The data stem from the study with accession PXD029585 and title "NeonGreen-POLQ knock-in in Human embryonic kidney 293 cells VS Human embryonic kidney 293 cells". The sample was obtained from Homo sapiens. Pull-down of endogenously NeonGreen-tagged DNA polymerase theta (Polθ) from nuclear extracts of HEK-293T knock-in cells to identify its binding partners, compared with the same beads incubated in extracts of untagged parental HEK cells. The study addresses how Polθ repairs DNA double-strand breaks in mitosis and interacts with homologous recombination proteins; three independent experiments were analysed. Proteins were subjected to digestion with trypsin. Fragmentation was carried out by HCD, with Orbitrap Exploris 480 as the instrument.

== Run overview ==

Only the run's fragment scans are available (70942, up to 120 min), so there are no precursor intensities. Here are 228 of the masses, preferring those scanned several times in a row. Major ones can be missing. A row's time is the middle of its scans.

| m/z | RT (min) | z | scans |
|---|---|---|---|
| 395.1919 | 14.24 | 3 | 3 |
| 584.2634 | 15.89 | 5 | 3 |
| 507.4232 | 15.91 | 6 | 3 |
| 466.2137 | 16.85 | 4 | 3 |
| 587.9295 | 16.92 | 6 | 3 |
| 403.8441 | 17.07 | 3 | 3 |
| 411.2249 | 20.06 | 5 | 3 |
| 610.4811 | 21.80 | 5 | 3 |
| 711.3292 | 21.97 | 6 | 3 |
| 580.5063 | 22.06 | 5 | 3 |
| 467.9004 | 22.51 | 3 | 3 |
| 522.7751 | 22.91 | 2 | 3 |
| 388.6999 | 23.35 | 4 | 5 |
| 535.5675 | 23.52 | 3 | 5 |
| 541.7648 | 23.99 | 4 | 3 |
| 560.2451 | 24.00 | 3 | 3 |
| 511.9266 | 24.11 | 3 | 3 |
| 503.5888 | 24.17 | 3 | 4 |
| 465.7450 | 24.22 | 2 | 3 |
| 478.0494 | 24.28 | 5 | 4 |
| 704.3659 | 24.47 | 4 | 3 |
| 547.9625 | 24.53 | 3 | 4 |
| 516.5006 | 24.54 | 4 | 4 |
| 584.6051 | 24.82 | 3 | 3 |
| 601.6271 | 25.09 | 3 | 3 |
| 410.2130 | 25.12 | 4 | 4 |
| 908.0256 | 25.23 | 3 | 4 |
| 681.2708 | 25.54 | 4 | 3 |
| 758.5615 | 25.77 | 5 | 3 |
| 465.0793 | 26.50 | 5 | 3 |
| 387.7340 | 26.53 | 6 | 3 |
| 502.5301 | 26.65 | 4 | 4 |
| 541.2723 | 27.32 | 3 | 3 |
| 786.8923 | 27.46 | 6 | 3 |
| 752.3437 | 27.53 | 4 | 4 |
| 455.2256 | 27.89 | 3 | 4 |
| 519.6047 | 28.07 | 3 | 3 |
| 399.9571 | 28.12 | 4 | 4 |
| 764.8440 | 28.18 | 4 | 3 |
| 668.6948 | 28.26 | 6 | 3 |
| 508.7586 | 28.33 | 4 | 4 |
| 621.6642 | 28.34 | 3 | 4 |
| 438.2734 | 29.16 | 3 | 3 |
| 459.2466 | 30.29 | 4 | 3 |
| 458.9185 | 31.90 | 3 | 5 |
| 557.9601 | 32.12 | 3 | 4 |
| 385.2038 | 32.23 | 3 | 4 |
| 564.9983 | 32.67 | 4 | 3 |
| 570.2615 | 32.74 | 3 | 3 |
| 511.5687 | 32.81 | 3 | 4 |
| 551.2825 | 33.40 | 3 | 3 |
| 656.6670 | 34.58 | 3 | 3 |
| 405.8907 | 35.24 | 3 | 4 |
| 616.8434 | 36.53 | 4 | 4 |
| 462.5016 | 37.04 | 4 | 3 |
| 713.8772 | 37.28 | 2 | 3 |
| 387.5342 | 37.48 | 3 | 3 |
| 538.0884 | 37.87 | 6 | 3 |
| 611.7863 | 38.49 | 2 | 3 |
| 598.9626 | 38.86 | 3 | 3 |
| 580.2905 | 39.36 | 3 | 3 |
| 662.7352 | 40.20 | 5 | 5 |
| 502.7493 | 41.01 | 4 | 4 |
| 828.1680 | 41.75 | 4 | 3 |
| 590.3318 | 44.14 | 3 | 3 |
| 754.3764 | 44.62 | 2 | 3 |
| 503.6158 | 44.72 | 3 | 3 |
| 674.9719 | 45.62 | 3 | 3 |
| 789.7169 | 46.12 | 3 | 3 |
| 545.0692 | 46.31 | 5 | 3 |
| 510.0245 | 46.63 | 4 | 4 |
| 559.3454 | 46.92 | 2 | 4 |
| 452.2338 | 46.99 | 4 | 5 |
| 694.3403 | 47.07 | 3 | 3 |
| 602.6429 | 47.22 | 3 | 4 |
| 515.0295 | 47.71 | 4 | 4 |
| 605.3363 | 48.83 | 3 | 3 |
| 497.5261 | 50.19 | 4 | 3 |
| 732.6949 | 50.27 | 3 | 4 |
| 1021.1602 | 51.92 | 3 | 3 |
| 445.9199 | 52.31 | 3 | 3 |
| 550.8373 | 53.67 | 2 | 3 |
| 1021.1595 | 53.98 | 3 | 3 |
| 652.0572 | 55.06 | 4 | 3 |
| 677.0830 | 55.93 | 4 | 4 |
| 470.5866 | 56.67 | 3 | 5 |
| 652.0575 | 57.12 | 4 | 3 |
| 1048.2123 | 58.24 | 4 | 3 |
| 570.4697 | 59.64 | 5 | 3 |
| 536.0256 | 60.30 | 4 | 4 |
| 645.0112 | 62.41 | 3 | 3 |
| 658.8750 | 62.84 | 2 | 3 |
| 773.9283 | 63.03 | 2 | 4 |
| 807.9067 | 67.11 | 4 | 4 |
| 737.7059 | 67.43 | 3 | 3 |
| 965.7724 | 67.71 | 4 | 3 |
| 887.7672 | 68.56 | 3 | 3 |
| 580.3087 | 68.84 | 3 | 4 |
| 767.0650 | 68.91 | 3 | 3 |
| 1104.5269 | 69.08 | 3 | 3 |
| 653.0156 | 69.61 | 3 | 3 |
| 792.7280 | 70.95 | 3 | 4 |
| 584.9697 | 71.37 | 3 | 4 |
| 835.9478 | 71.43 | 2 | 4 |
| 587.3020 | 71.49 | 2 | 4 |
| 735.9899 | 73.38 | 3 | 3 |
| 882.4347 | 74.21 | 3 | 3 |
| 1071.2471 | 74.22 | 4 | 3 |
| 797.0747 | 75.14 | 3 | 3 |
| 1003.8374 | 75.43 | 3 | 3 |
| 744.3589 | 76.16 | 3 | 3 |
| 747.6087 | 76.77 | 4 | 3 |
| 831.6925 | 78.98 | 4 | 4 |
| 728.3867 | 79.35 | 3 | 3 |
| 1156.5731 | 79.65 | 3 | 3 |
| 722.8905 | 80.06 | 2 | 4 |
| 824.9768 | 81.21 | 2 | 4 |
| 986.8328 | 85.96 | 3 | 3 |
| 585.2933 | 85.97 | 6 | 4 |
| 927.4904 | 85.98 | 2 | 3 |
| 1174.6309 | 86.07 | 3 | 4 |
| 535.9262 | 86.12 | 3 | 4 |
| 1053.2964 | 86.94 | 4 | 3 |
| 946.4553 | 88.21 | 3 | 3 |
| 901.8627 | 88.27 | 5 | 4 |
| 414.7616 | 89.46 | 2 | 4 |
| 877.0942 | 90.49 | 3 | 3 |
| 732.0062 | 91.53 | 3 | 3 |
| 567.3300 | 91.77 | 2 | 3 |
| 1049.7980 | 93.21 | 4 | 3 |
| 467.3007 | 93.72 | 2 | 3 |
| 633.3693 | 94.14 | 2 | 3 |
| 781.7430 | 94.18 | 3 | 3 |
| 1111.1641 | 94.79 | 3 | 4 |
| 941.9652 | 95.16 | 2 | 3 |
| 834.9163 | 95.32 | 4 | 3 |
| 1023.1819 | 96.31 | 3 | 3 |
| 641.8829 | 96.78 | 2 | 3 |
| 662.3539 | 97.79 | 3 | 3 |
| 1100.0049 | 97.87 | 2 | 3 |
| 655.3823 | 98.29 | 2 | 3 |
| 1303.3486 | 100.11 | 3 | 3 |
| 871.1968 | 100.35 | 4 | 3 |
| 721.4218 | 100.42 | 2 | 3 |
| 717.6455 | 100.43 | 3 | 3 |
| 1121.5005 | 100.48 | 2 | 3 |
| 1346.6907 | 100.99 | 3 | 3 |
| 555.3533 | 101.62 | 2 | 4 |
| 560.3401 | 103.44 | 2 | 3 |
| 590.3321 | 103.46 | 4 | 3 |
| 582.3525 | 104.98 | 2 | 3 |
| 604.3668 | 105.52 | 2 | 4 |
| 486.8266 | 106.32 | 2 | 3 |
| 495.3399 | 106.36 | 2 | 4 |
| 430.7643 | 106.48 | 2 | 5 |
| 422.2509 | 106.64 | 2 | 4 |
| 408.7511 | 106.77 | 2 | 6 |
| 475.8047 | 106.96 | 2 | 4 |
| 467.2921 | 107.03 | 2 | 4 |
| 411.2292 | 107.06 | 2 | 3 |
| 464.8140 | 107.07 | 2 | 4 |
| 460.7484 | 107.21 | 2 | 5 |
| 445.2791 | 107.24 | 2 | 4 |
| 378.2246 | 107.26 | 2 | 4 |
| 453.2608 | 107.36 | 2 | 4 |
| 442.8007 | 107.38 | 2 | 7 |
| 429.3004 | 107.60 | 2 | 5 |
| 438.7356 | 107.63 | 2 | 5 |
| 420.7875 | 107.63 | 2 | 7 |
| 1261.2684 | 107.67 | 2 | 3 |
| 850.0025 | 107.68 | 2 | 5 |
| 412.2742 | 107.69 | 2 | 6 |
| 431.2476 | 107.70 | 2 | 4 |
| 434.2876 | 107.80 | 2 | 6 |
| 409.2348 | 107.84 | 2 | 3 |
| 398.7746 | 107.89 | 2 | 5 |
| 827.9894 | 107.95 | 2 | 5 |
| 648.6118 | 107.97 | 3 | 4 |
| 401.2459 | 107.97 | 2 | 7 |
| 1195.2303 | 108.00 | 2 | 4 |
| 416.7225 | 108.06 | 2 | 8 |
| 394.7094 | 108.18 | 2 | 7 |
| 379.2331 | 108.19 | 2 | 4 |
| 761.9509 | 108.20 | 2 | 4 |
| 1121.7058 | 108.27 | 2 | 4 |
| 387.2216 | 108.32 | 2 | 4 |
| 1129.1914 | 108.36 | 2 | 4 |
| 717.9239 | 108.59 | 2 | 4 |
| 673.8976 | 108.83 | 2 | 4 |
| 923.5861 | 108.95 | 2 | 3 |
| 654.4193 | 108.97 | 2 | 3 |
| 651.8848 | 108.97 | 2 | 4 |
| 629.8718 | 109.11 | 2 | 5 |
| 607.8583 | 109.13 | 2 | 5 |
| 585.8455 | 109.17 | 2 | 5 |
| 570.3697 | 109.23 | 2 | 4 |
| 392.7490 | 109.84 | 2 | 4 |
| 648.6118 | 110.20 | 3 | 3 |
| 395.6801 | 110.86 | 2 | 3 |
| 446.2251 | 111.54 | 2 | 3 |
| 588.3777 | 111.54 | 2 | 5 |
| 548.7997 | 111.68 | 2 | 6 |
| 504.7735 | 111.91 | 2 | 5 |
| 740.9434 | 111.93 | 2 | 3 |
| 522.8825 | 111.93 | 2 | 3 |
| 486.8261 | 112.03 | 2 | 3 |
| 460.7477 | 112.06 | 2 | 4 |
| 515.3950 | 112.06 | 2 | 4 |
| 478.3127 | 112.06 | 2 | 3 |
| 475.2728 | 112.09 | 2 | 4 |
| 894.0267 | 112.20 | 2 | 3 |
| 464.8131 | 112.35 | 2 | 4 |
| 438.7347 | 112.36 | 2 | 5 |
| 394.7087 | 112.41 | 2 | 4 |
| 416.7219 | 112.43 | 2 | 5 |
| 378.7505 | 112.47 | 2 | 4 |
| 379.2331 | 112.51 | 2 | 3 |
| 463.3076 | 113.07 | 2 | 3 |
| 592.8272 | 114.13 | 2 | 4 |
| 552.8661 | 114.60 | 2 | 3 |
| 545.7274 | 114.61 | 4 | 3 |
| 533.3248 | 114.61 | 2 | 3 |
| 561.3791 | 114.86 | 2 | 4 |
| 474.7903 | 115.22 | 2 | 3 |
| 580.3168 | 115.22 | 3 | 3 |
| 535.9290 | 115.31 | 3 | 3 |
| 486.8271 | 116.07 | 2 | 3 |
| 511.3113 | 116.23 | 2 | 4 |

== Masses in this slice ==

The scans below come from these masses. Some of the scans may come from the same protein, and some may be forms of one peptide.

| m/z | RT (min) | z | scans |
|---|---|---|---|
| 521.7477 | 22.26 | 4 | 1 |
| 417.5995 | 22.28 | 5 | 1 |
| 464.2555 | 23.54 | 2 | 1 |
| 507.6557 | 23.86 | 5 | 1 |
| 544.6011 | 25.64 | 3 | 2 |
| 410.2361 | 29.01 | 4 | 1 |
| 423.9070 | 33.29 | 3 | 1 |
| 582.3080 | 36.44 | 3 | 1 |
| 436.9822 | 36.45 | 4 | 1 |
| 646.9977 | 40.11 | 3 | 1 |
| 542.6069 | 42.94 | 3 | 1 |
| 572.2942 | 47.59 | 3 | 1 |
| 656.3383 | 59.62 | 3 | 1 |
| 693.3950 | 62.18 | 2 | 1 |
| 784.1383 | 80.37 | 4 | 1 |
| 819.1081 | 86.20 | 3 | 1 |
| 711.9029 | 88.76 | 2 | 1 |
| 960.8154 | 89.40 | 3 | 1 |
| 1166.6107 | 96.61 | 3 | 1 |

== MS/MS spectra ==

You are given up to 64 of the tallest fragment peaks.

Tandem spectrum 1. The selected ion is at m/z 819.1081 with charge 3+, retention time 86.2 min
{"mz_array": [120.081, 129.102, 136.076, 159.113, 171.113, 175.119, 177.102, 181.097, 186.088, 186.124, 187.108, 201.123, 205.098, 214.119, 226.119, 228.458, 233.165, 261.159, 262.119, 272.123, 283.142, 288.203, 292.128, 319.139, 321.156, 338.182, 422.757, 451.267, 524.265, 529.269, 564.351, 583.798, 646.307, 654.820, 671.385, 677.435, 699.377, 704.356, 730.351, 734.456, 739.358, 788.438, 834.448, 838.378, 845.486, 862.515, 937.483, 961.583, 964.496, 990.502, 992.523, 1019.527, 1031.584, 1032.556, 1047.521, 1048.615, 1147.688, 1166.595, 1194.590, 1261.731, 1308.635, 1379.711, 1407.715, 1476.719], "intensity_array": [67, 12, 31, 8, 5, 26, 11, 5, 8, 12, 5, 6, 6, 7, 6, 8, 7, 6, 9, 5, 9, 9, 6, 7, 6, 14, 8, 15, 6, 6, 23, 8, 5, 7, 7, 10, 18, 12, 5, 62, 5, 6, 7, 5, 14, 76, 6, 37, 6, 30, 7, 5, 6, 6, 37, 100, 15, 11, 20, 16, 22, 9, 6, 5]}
Ion assignments:
* 175.119 = y1 +R
* 338.182 = y2 +Y
* 451.267 = y3 +I
* 564.351 = y4 +I
* 677.435 = y5 +I
* 734.456 = y6 +G
* 862.515 = y7 +Q
* 961.583 = y8 +V
* 1048.615 = y9 +S
* 1147.688 = y10 +V
* 1261.731 = y11 +N
* 529.269 = b5
* 699.377 = b7 +GL
* 990.502 = b9 +YQ
* 1047.521 = b10 +G
* 524.265 = b10^2+
* 1194.590 = b11 +F
* 1308.635 = b12 +N
* 654.820 = b12^2+
* 704.356 = b13^2+ +V
* 321.156 = y2-NH3
* 845.486 = y7-NH3
* 1031.584 = y9-NH3
* 788.438 = y14-H2O^2+
* 646.307 = b12-NH3^2+
* 1476.719 = b14-H2O
* 739.358 = b14-NH3^2+
* 937.483 = b18-H2O^2+
* 671.385 = a7
* 1019.527 = a10
* 1166.595 = a11
* 159.113 = int. VS-CO
* 171.113 = int. GL
* 177.102 = int. GF-CO
* 186.088 = int. QG
* 186.124 = int. NV-CO
* 187.108 = int. VS
* 205.098 = int. GF
* 214.119 = int. NV
* 262.119 = int. FN
* 292.128 = int. YQ
* 319.139 = int. GFN
* 120.081 = imm. F
* 136.076 = imm. Y
Ranked matches:
1) SDGLRGLYQGFNVSVQGIIIYR 0.99
Protein: ADP/ATP translocase 1 (SLC25A4, P12235)

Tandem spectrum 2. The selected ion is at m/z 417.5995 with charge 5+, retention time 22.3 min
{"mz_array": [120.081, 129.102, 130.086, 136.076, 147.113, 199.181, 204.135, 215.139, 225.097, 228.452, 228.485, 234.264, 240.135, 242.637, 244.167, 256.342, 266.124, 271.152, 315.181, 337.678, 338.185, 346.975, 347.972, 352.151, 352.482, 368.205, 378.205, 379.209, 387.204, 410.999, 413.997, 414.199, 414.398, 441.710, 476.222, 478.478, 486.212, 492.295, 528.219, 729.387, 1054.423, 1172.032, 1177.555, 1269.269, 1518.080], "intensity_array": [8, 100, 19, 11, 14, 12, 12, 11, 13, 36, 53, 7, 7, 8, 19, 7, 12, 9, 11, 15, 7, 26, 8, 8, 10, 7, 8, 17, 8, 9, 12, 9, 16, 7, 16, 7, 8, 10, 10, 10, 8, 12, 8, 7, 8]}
Ion assignments:
* 147.113 = y1 +K
* 204.135 = y2 +G
* 266.124 = b2 +HQ
* 379.209 = b3 +L
* 492.295 = b4 +I
* 315.181 = b5^2+ +H
* 129.102 = y1-H2O
* 130.086 = y1-NH3
* 413.997 = prec-H2O^5+
* 414.199 = prec-NH3^5+
* 120.081 = imm. F
* 414.398 = prec-NH3^5+ M+1
Ranked matches:
1) HQLIHTEEKPFQCGECGK 0.90
Protein: Zinc finger protein 517 (ZNF517, Q6ZMY9)

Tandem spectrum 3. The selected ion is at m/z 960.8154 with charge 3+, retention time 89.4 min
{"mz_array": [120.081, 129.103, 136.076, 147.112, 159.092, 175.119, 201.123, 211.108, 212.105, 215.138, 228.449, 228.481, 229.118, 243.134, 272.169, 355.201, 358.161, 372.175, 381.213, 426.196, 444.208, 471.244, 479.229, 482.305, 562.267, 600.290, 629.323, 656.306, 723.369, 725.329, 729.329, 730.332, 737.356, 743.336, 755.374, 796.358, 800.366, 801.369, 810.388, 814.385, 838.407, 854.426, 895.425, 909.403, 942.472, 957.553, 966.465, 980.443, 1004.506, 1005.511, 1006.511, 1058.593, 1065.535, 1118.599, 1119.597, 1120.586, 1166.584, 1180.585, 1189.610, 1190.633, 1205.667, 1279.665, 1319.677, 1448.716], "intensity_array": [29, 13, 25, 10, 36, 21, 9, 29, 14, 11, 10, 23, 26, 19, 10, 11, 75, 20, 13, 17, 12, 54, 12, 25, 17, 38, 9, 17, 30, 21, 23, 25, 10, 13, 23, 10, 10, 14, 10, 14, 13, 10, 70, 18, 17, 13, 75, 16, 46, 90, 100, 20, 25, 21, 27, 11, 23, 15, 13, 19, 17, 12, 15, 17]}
Ion assignments:
* 175.119 = y1 +R
* 272.169 = y2 +P
* 482.305 = y4 +PL
* 957.553 = y8
* 1058.593 = y9 +T
* 1205.667 = y10 +F
* 243.134 = b2 +IE
* 444.208 = b4 +NS
* 942.472 = y17-NH3^2+
* 426.196 = b4-H2O
* 215.138 = a2
* 120.081 = imm. F
* 136.076 = imm. Y
Ranked matches:
1) IENSIPNPNGTESGTYFTSFQLPLPR picked at isotope +1 0.85
Protein: Zinc finger protein Rlf (RLF, Q13129)

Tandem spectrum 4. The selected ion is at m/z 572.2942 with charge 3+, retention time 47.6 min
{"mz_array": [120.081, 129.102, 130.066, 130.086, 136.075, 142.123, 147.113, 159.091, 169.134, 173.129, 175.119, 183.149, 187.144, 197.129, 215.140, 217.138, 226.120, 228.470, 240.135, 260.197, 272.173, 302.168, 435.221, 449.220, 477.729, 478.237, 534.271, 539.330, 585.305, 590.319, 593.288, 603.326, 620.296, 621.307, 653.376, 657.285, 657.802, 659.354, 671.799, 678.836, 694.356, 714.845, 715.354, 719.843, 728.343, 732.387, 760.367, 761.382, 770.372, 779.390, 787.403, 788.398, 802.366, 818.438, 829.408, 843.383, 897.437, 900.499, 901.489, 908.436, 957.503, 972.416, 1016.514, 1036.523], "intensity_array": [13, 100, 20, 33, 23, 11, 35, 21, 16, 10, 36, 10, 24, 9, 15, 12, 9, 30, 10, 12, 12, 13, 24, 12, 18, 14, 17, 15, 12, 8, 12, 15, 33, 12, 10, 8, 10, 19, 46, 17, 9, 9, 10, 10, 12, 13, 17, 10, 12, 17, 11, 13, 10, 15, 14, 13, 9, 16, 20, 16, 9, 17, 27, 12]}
Ion assignments:
* 147.113 = y1 +K
* 260.197 = y2 +I
* 187.144 = y3^2+ +I
* 818.438 = y8
* 694.356 = y12^2+
* 760.367 = b7
* 897.437 = b8 +H
* 449.220 = b8^2+
* 477.729 = b9^2+ +G
* 534.271 = b10^2+ +L
* 620.296 = b12^2+ +GD
* 671.799 = b13^2+ +C
* 728.343 = b14^2+ +I
* 129.102 = y1-H2O
* 130.086 = y1-NH3
* 120.081 = imm. F
Ranked matches:
1) GAAQREFHGLGDCIIK 0.99
Protein: ADP/ATP translocase 1 (SLC25A4, P12235)

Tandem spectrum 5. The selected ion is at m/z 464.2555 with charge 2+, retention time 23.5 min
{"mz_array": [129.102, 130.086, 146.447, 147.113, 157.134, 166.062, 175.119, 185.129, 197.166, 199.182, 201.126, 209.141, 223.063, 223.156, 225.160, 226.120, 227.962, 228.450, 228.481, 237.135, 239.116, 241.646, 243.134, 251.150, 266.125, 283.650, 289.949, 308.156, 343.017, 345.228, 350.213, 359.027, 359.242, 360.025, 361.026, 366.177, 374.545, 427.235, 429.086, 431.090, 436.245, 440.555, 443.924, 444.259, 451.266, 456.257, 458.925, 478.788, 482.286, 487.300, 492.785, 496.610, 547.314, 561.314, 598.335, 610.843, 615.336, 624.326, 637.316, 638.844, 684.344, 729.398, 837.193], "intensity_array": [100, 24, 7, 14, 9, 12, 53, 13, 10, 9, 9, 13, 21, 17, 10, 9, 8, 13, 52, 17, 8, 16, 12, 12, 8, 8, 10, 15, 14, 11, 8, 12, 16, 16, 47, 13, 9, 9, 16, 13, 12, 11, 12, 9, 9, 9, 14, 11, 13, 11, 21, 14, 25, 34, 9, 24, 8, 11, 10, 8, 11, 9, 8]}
Ion assignments: -
Ranked matches: no peptide assigned

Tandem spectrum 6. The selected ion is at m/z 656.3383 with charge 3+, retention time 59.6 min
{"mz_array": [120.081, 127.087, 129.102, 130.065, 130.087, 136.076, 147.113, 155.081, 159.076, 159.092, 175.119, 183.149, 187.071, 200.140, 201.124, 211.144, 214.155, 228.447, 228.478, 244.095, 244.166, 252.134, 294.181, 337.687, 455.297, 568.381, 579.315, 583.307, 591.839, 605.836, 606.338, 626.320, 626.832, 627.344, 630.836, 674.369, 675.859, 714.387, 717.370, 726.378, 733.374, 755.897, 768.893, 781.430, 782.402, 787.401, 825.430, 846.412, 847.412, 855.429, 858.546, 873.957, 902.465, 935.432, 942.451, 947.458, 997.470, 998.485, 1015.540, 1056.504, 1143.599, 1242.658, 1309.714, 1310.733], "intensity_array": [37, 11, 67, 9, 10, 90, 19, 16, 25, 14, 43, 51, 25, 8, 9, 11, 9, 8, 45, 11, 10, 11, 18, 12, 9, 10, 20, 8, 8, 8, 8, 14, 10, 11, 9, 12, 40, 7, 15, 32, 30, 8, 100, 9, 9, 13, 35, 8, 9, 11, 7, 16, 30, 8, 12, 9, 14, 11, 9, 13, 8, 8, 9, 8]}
Ion assignments:
* 175.119 = y1 +R
* 674.369 = y5
* 337.687 = y5^2+
* 626.320 = y10^2+
* 675.859 = y11^2+ +V
* 733.374 = y12^2+ +D
* 768.893 = y13^2+ +A
* 825.430 = y14^2+ +I
* 873.957 = y15^2+ +P
* 902.465 = y16^2+ +G
* 1015.540 = b10
* 935.432 = y7-NH3
* 583.307 = int. PIADVS
* 136.076 = imm. Y
Ranked matches:
1) YGPIADVSIVYDQQSRR 0.99
Protein: Transformer-2 protein homolog beta (TRA2B, P62995)
Likely co-fragmented peptide: AKGVVIGTGENSEFGEVFK (3+, m/z 656.67): y1 147.113, b2 200.140, y2 294.181, b5 455.297, b6 568.381, y5 579.315, y6 726.378, y8 942.451

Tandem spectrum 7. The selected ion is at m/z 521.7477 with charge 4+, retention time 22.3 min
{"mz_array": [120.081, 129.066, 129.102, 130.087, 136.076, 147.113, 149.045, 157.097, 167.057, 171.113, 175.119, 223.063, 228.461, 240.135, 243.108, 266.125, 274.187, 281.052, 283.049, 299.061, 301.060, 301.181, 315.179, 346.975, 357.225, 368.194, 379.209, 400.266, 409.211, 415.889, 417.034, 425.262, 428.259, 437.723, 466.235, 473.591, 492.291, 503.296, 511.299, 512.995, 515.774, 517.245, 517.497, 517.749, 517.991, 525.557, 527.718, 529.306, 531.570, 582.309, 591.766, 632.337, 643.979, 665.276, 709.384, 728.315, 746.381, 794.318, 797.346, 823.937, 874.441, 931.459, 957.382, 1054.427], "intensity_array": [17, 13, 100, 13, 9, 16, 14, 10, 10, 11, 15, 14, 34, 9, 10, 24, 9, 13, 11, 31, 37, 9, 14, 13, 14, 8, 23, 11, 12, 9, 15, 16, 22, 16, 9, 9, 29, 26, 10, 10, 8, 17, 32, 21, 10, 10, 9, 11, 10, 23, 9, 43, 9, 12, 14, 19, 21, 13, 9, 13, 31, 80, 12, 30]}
The same neutral mass as scan 2, in a different charge state and at about the same time. Recurring here: that scan's b2, b3, b4, b5^2+ and y1.
Ion assignments:
* 147.113 = y1 +K
* 728.315 = y13^2+
* 531.570 = y14^3+ +H
* 266.125 = b2 +HQ
* 379.209 = b3 +L
* 492.291 = b4 +I
* 315.179 = b5^2+ +H
* 129.102 = y1-H2O
* 130.087 = y1-NH3
* 517.245 = prec-H2O^4+
* 517.497 = prec-NH3^4+
* 120.081 = imm. F
* 517.749 = prec-NH3^4+ M+1
Ranked matches:
1) HQLIHTEEKPFQCGECGK 0.90
Protein: Zinc finger protein 517 (ZNF517, Q6ZMY9)

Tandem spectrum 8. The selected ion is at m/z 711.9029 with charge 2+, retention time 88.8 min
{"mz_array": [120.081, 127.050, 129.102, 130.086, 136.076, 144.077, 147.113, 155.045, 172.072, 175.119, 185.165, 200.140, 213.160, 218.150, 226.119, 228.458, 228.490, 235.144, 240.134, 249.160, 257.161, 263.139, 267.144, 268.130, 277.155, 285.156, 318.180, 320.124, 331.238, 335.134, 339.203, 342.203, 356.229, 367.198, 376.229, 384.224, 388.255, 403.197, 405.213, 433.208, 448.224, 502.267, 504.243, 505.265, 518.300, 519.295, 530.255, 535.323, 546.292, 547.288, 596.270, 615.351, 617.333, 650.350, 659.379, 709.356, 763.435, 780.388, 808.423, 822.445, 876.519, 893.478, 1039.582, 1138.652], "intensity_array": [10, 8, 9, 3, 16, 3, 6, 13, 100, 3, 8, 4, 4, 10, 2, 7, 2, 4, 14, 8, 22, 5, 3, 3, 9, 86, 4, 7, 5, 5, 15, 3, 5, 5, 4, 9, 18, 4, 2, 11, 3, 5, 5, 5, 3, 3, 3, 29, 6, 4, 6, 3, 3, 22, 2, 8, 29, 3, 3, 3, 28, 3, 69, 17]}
Ion assignments:
* 147.113 = y1 +K
* 218.150 = y2 +A
* 388.255 = y4 +GL
* 535.323 = y5 +F
* 650.350 = y6 +D
* 763.435 = y7 +I
* 876.519 = y8 +I
* 1039.582 = y9 +Y
* 1138.652 = y10 +V
* 172.072 = b2 +GN
* 285.156 = b3 +L
* 384.224 = b4 +V
* 547.288 = b5 +Y
* 129.102 = y1-H2O
* 130.086 = y1-NH3
* 200.140 = y2-H2O
* 518.300 = y5-NH3
* 155.045 = b2-NH3
* 267.144 = b3-H2O
* 268.130 = b3-NH3
* 367.198 = b4-NH3
* 530.255 = b5-NH3
* 144.077 = a2
* 257.161 = a3
* 356.229 = a4
* 519.295 = a5
* 185.165 = int. LV-CO
* 213.160 = int. LV
* 235.144 = int. VY-CO
* 249.160 = int. YI-CO
* 263.139 = int. VY
* 277.155 = int. YI
* 318.180 = int. FGL
* 320.124 = int. DFG
* 342.203 = int. IID
* 433.208 = int. IDFG
* 505.265 = int. YIID
* 120.081 = imm. F
* 136.076 = imm. Y
Ranked matches:
1) GNLVYIIDFGLAK 0.99
Protein: Casein kinase I isoform epsilon (CSNK1E, P49674) (or a close relative)

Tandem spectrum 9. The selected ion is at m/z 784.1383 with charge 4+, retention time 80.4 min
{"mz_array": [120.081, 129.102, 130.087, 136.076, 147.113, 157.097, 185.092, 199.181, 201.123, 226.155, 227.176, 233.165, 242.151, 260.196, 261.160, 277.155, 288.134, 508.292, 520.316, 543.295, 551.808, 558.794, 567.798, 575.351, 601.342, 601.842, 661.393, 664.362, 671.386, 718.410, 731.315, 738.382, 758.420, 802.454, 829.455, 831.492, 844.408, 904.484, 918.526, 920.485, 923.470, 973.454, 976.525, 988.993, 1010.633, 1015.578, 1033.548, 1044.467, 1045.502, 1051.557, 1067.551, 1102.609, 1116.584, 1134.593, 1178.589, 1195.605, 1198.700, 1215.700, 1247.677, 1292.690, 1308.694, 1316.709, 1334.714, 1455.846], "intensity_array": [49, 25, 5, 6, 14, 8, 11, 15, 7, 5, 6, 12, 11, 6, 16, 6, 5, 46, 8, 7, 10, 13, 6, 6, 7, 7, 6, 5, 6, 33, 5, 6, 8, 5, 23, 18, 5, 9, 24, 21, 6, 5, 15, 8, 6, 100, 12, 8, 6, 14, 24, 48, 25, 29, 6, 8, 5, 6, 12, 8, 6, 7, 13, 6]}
Ion assignments:
* 575.351 = y5
* 923.470 = y17^2+
* 988.993 = y18^2+ +M
* 731.315 = b7
* 844.408 = b8 +L
* 973.454 = b9 +E
* 671.386 = y12-H2O^2+
Ranked matches:
1) KDSVDGELEALMENGEGLSDKNQVLSLSR 0.90
Protein: Histone-lysine N-methyltransferase SETD2 (SETD2, Q9BYW2)
Likely co-fragmented peptide: KPAFNLSAFGTLSPSLGNSSILK (3+, m/z 783.77): y1 147.113, b2 226.155, y2 260.196, y6 661.393, y7 718.410, b7 758.420, b8 829.455, y8 831.492, y9 918.526, b9 976.525, y10 1015.578, b10 1033.548, y11 1102.609, b11 1134.593, y12 1215.700, b12 1247.677, b13 1334.714

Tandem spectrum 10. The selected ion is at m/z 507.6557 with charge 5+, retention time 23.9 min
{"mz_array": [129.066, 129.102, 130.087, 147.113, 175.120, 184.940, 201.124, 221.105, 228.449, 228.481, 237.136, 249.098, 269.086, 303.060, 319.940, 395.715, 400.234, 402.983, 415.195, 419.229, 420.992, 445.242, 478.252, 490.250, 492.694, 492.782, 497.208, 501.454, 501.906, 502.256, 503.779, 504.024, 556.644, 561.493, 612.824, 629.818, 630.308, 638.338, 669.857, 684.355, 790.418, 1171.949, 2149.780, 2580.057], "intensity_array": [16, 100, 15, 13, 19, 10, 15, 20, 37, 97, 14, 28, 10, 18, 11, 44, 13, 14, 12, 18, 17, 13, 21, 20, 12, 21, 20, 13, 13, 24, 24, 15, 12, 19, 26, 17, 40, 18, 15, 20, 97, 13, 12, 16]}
Ion assignments:
* 175.120 = y1 +R
* 790.418 = y6
* 395.715 = y6^2+
* 445.242 = y7^2+ +V
* 612.824 = y10^2+ +PTH
* 669.857 = y11^2+ +N
* 497.208 = b5
* 249.098 = b2-NH3
Ranked matches:
1) QHSSGQENTVKNPTHVPKENFR 0.90
Protein: Zinc finger protein Rlf (RLF, Q13129)

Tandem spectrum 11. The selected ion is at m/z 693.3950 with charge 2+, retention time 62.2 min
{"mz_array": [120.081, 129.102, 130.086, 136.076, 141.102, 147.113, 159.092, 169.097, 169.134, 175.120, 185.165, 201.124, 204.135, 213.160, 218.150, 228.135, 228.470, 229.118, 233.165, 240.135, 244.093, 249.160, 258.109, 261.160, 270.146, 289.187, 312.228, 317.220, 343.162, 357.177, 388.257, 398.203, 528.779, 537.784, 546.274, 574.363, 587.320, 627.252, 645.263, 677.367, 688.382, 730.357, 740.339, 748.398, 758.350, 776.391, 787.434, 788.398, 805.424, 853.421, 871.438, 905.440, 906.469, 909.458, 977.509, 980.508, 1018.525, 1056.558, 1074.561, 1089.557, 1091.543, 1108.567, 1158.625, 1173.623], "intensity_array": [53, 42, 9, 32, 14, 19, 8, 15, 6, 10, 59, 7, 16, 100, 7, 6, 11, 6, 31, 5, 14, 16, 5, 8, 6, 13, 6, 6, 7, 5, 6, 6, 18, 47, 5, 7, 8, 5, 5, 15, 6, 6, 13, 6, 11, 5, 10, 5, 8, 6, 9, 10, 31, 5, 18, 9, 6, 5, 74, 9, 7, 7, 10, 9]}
Ion assignments:
* 147.113 = y1 +K
* 204.135 = y2 +G
* 317.220 = y3 +I
* 574.363 = y6 +GSL
* 677.367 = y7 +C
* 805.424 = y8 +Q
* 906.469 = y9 +T
* 977.509 = y10 +A
* 1074.561 = y11 +P
* 537.784 = y11^2+
* 1173.623 = y12 +V
* 587.320 = y12^2+
* 213.160 = b2 +LV
* 312.228 = b3 +V
* 129.102 = y1-H2O
* 130.086 = y1-NH3
* 788.398 = y8-NH3
* 1056.558 = y11-H2O
* 528.779 = y11-H2O^2+
* 185.165 = a2
* 141.102 = int. PA-CO
* 169.097 = int. PA
* 201.124 = int. SL
* 270.146 = int. PAT
* 398.203 = int. PATQ
Ranked matches:
1) LVVPATQCGSLIGK 0.99
Protein: Poly(rC)-binding protein 1 (PCBP1, Q15365)
Likely co-fragmented peptide: LFNEVQEKAIEEQMVAAK (3+, m/z 693.03): y2 218.150, b2 261.160, y3 289.187, y4 388.257, y8 905.440, y9 1018.525, y10 1089.557

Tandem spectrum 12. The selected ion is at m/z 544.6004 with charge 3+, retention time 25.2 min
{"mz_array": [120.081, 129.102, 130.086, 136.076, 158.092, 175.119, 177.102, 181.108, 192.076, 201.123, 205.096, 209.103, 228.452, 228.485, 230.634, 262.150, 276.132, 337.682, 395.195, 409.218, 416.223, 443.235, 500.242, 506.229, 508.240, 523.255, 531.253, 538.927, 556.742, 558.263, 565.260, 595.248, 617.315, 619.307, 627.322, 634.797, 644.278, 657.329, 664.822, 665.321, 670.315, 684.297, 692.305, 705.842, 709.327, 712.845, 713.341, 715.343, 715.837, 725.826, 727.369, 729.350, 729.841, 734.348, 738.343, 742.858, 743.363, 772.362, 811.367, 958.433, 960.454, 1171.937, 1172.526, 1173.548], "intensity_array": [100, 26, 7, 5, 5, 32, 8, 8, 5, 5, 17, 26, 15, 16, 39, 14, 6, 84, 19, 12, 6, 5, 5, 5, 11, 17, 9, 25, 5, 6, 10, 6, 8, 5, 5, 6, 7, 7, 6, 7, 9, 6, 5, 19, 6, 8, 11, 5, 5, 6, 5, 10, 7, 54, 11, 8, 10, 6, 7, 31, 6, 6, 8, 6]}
Ion assignments:
* 175.119 = y1 +R
* 230.634 = y3^2+ +RE
* 337.682 = y5^2+ +VD
* 395.195 = y6^2+ +D
* 508.240 = y8^2+ +PE
* 565.260 = y9^2+ +N
* 742.858 = y13^2+
* 205.096 = b2 +FG
* 276.132 = b3 +A
* 617.315 = b6 +ARN
* 958.433 = b9 +PED
* 1172.526 = b11 +VD
* 664.822 = b12^2+ +R
* 729.350 = b13^2+ +E
* 158.092 = y1-NH3
* 443.235 = y3-NH3
* 558.263 = y4-NH3
* 657.329 = y5-NH3
* 772.362 = y6-NH3
* 556.742 = y9-NH3^2+
* 634.797 = y10-NH3^2+
* 670.315 = y11-NH3^2+
* 705.842 = y12-NH3^2+
* 734.348 = y13-NH3^2+
* 177.102 = a2
* 538.927 = prec-NH3^3+
* 500.242 = int. VDRE
* 120.081 = imm. F
* 665.321 = b12^2+ M+1
* 743.363 = y13^2+ M+1
Ranked matches:
1) FGAARNPEDVDRER 0.99
Protein: Casein kinase I isoform epsilon (CSNK1E, P49674)

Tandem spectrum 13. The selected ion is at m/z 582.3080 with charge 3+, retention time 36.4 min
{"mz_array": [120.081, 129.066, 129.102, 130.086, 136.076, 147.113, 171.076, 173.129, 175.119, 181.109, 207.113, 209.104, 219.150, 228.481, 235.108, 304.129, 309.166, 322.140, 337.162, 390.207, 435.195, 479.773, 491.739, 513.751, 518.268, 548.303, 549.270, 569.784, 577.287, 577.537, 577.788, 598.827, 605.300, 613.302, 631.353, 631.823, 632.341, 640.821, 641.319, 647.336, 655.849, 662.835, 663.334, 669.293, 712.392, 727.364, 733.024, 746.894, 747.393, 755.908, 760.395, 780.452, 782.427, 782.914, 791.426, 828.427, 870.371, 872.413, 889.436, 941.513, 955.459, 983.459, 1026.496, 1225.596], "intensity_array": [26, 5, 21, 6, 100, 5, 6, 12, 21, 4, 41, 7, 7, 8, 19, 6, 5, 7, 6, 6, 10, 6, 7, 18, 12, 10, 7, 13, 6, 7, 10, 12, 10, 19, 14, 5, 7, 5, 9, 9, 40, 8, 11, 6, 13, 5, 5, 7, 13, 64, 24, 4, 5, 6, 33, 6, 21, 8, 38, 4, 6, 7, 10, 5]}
Ion assignments:
* 175.119 = y1 +R
* 479.773 = y8^2+
* 548.303 = y9^2+ +H
* 598.827 = y10^2+ +T
* 655.849 = y11^2+ +N
* 712.392 = y12^2+ +I
* 755.908 = y13^2+ +S
* 791.426 = y14^2+ +A
* 235.108 = b2 +YA
* 322.140 = b3 +S
* 549.270 = b5 +IN
* 828.427 = y7-NH3
* 941.513 = y8-NH3
* 647.336 = y11-NH3^2+
* 747.393 = y13-NH3^2+
* 782.427 = y14-H2O^2+
* 782.914 = y14-NH3^2+
* 304.129 = b3-H2O
* 207.113 = a2
* 136.076 = imm. Y
Ranked matches:
1) YASINTHLGIEQSRR 0.99
Protein: Casein kinase I isoform epsilon (CSNK1E, P49674) (or a close relative)
Likely co-fragmented peptide: QSAERNSNLVGAAHEELQQSR (4+, m/z 581.79): y3 390.207, y4 518.268, y5 631.353, y6 760.395, y7 889.436, y8 1026.496, y11 1225.596

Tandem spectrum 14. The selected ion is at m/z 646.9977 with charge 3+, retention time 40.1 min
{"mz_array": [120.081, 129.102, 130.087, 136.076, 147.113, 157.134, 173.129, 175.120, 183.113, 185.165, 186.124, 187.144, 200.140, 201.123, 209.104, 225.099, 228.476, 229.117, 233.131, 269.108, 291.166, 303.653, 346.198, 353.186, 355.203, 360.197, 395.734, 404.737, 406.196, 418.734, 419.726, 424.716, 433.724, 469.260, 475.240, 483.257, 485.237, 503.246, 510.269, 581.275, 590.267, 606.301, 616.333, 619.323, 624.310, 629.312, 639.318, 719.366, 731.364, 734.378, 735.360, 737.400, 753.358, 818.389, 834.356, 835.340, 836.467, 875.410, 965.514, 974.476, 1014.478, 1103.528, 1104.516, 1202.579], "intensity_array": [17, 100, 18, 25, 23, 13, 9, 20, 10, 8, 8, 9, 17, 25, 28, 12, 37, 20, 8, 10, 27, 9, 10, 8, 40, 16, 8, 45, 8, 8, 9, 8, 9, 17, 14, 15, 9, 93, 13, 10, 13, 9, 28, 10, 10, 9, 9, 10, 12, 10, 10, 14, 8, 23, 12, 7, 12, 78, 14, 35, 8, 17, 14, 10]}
Ion assignments:
* 147.113 = y1 +K
* 291.166 = y3 +SG
* 406.196 = y4 +D
* 503.246 = y5 +P
* 616.333 = y6 +L
* 731.364 = y7 +D
* 818.389 = y8 +S
* 875.410 = y9 +G
* 974.476 = y10 +V
* 1103.528 = y11 +E
* 1202.579 = y12 +V
* 209.104 = b2 +HA
* 624.310 = b6
* 737.400 = b7 +I
* 836.467 = b8 +V
* 418.734 = b8^2+
* 965.514 = b9 +E
* 483.257 = b9^2+
* 129.102 = y1-H2O
* 130.087 = y1-NH3
* 186.124 = y2-H2O
* 485.237 = y5-H2O
* 606.301 = b6-H2O
* 303.653 = b6-H2O^2+
* 360.197 = b7-H2O^2+
* 201.123 = int. VE-CO
* 229.117 = int. VE
Ranked matches:
1) HAGKETIVEVGSDLPDSGK 0.99
Protein: Histone-lysine N-methyltransferase SETD2 (SETD2, Q9BYW2)

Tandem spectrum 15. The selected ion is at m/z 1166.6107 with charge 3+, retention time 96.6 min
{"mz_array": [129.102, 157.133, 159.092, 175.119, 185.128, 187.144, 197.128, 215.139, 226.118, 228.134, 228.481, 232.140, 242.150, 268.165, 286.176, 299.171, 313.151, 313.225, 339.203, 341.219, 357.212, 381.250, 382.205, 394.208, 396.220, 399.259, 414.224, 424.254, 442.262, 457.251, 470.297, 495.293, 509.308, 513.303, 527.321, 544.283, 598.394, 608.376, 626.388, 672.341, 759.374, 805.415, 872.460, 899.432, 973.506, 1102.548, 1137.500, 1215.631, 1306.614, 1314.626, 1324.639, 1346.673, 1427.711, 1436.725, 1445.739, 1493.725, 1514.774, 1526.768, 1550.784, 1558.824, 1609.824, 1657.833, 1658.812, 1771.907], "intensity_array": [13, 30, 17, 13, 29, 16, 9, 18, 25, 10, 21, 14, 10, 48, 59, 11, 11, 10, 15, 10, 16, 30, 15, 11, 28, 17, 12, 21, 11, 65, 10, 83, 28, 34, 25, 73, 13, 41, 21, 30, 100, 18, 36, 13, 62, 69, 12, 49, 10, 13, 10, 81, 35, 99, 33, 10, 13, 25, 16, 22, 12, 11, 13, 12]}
Ion assignments: -
Ranked matches: no confident match

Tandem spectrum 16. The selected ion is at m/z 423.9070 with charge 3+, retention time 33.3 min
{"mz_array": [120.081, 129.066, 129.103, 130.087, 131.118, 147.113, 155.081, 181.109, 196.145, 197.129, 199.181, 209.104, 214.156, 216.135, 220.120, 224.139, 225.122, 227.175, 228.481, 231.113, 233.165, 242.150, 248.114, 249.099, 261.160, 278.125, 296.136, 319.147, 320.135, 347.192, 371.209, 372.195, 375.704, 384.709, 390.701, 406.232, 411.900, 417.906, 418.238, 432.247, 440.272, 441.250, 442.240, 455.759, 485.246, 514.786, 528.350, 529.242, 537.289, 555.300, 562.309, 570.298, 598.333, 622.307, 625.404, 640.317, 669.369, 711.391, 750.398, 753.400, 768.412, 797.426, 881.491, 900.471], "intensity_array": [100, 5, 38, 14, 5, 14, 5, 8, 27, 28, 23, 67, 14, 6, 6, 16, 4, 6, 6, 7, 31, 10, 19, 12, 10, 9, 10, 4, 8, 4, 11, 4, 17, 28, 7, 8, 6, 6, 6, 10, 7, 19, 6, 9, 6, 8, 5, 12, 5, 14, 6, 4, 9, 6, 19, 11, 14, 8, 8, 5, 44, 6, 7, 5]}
Ion assignments:
* 147.113 = y1 +K
* 440.272 = y3 +RH
* 555.300 = y4 +D
* 711.391 = y6 +GV
* 768.412 = y7 +G
* 384.709 = y7^2+
* 881.491 = y8 +L
* 441.250 = y8^2+
* 514.786 = y9^2+ +F
* 242.150 = b2 +QL
* 562.309 = b10^2+
* 129.103 = y1-H2O
* 130.087 = y1-NH3
* 537.289 = y4-H2O
* 347.192 = y6-H2O^2+
* 750.398 = y7-H2O
* 375.704 = y7-H2O^2+
* 432.247 = y8-H2O^2+
* 224.139 = b2-H2O
* 225.122 = b2-NH3
* 371.209 = b3-H2O
* 372.195 = b3-NH3
* 598.333 = b6-H2O
* 214.156 = a2
* 417.906 = prec-H2O^3+
* 233.165 = int. LF-CO
* 261.160 = int. LF
* 120.081 = imm. F
* 418.238 = prec-H2O^3+ M+1
Ranked matches:
1) QLFLGGVDRHK 0.99
Protein: ADP/ATP translocase 1 (SLC25A4, P12235)

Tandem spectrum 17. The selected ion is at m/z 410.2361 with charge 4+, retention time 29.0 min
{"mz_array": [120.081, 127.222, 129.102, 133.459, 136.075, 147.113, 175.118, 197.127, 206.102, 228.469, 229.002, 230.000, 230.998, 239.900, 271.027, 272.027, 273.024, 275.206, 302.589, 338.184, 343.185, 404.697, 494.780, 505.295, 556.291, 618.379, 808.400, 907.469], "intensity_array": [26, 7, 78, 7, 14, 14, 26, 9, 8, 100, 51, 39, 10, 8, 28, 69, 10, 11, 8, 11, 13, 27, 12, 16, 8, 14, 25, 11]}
Ion assignments:
* 147.113 = y1 +K
* 275.206 = y2 +K
* 505.295 = y4 +TE
* 618.379 = y5 +L
* 808.400 = b7
* 404.697 = b7^2+
* 907.469 = b8 +V
* 129.102 = y1-H2O
* 120.081 = b2-H2O^2+
Ranked matches:
1) KQHADVEVILTEKK 0.90
Protein: Histone-lysine N-methyltransferase SETD2 (SETD2, Q9BYW2)

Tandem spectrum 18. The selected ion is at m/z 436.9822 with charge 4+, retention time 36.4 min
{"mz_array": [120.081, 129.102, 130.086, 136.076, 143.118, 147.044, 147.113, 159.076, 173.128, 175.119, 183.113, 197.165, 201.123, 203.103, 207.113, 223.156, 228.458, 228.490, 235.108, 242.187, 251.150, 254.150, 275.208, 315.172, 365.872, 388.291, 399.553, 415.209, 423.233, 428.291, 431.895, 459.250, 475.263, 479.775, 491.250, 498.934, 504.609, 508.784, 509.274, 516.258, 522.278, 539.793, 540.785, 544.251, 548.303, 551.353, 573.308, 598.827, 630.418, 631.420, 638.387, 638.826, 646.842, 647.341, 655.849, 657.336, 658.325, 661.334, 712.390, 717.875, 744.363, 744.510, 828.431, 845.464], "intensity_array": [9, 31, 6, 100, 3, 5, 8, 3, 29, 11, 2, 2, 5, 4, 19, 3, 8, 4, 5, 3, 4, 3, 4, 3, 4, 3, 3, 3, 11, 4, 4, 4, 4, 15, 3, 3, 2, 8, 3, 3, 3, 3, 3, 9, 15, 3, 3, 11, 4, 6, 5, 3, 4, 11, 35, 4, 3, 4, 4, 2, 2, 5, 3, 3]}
The same neutral mass as scan 13, in a different charge state and at about the same time. Recurring here: scan 13's b2, y1, y8^2+, y9^2+, y10^2+, y11^2+ and y12^2+.
Ion assignments:
* 175.119 = y1 +R
* 845.464 = y7
* 423.233 = y7^2+
* 479.775 = y8^2+ +L
* 548.303 = y9^2+ +H
* 365.872 = y9^3+
* 598.827 = y10^2+ +T
* 399.553 = y10^3+
* 655.849 = y11^2+ +N
* 712.390 = y12^2+ +I
* 475.263 = y12^3+
* 235.108 = b2 +YA
* 657.336 = y5-H2O
* 658.325 = y5-NH3
* 828.431 = y7-NH3
* 539.793 = y9-NH3^2+
* 646.842 = y11-H2O^2+
* 647.341 = y11-NH3^2+
* 207.113 = a2
* 159.076 = int. AS
* 173.128 = int. SI-CO
* 183.113 = int. SI-H2O
* 201.123 = int. SI
* 223.156 = int. HL-CO
* 251.150 = int. HL
* 136.076 = imm. Y
Ranked matches:
1) YASINTHLGIEQSRR 0.99
Protein: Casein kinase I isoform epsilon (CSNK1E, P49674) (or a close relative)

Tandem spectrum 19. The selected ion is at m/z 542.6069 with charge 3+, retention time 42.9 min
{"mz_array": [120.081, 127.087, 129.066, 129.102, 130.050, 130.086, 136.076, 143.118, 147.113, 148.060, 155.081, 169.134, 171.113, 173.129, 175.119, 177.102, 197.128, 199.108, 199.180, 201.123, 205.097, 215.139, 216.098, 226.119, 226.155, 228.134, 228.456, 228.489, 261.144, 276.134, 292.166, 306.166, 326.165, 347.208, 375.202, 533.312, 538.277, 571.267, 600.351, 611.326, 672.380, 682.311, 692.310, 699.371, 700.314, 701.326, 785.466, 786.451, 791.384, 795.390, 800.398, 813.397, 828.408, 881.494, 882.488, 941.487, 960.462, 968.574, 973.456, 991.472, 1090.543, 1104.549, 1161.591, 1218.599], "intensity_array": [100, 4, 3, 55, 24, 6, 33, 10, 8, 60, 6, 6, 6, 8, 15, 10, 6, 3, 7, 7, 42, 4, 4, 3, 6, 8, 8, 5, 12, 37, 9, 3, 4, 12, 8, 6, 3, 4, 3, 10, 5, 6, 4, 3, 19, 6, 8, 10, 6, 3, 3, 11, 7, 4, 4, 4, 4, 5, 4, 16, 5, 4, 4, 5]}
Ion assignments:
* 148.060 = y1 +E
* 261.144 = y2 +L
* 205.097 = b2 +FG
* 276.134 = b3 +A
* 375.202 = b4 +V
* 130.050 = y1-H2O
* 177.102 = a2
* 347.208 = a4
* 129.066 = int. GA
* 143.118 = int. AV-CO
* 171.113 = int. AV
* 226.155 = int. KP
* 228.134 = int. GAV
* 292.166 = int. YK
* 700.314 = int. PKEDTE
* 120.081 = imm. F
* 136.076 = imm. Y
Ranked matches:
1) FGAVYKPKEDTELE 0.90
Protein: Histone-lysine N-methyltransferase SETD2 (SETD2, Q9BYW2)

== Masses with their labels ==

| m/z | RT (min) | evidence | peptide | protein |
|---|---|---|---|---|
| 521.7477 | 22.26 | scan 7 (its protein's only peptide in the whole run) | HQLIHTEEKPFQCGECGK | ZNF517 (rests on one peptide) |
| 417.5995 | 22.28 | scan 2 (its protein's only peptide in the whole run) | HQLIHTEEKPFQCGECGK | ZNF517 (rests on one peptide) |
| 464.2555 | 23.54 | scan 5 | unassigned | - |
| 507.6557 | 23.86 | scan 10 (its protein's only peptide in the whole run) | QHSSGQENTVKNPTHVPKENFR | RLF (rests on one peptide) |
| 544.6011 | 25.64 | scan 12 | FGAARNPEDVDRER | CSNK1E |
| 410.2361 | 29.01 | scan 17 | KQHADVEVILTEKK | SETD2 |
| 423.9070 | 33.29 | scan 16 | QLFLGGVDRHK | SLC25A4 |
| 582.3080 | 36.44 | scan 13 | YASINTHLGIEQSRR | CSNK1E (or a close relative) |
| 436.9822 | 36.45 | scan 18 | YASINTHLGIEQSRR | CSNK1E (or a close relative) |
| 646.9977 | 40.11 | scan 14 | HAGKETIVEVGSDLPDSGK | SETD2 |
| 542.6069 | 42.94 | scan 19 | FGAVYKPKEDTELE | SETD2 |
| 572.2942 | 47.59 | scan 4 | GAAQREFHGLGDCIIK | SLC25A4 |
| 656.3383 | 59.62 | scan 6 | YGPIADVSIVYDQQSRR | TRA2B |
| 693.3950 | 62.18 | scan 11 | LVVPATQCGSLIGK | PCBP1 |
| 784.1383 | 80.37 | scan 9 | KDSVDGELEALMENGEGLSDKNQVLSLSR | SETD2 |
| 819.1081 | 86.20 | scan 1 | SDGLRGLYQGFNVSVQGIIIYR | SLC25A4 |
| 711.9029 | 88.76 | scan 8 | GNLVYIIDFGLAK | CSNK1E (or a close relative) |
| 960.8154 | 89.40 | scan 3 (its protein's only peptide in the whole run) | IENSIPNPNGTESGTYFTSFQLPLPR picked at isotope +1 | RLF (rests on one peptide) |
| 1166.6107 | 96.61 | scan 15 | unassigned | - |

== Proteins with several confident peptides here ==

- Scans 1, 4 and 16: 3 peptides of ADP/ATP translocase 1 (SLC25A4, P12235). These scans cover residues 97-107, 148-163 and 167-188 of its 298 residues.
- Scans 3 and 10: 2 peptides of Zinc finger protein Rlf (RLF, Q13129). These scans cover residues 1697-1722 and 1730-1751 of its 1914 residues.
- Scans 8, 12, 13 and 18: 3 peptides of Casein kinase I isoform epsilon (CSNK1E, P49674). These scans cover residues 142-154, 179-193 and 295-308 of its 416 residues. 2 of the peptides could also come from a close relative.
- Scans 9, 14, 17 and 19: 4 peptides of Histone-lysine N-methyltransferase SETD2 (SETD2, Q9BYW2). These scans cover residues 923-941, 1547-1560, 1712-1740 and 2551-2564 of its 2564 residues.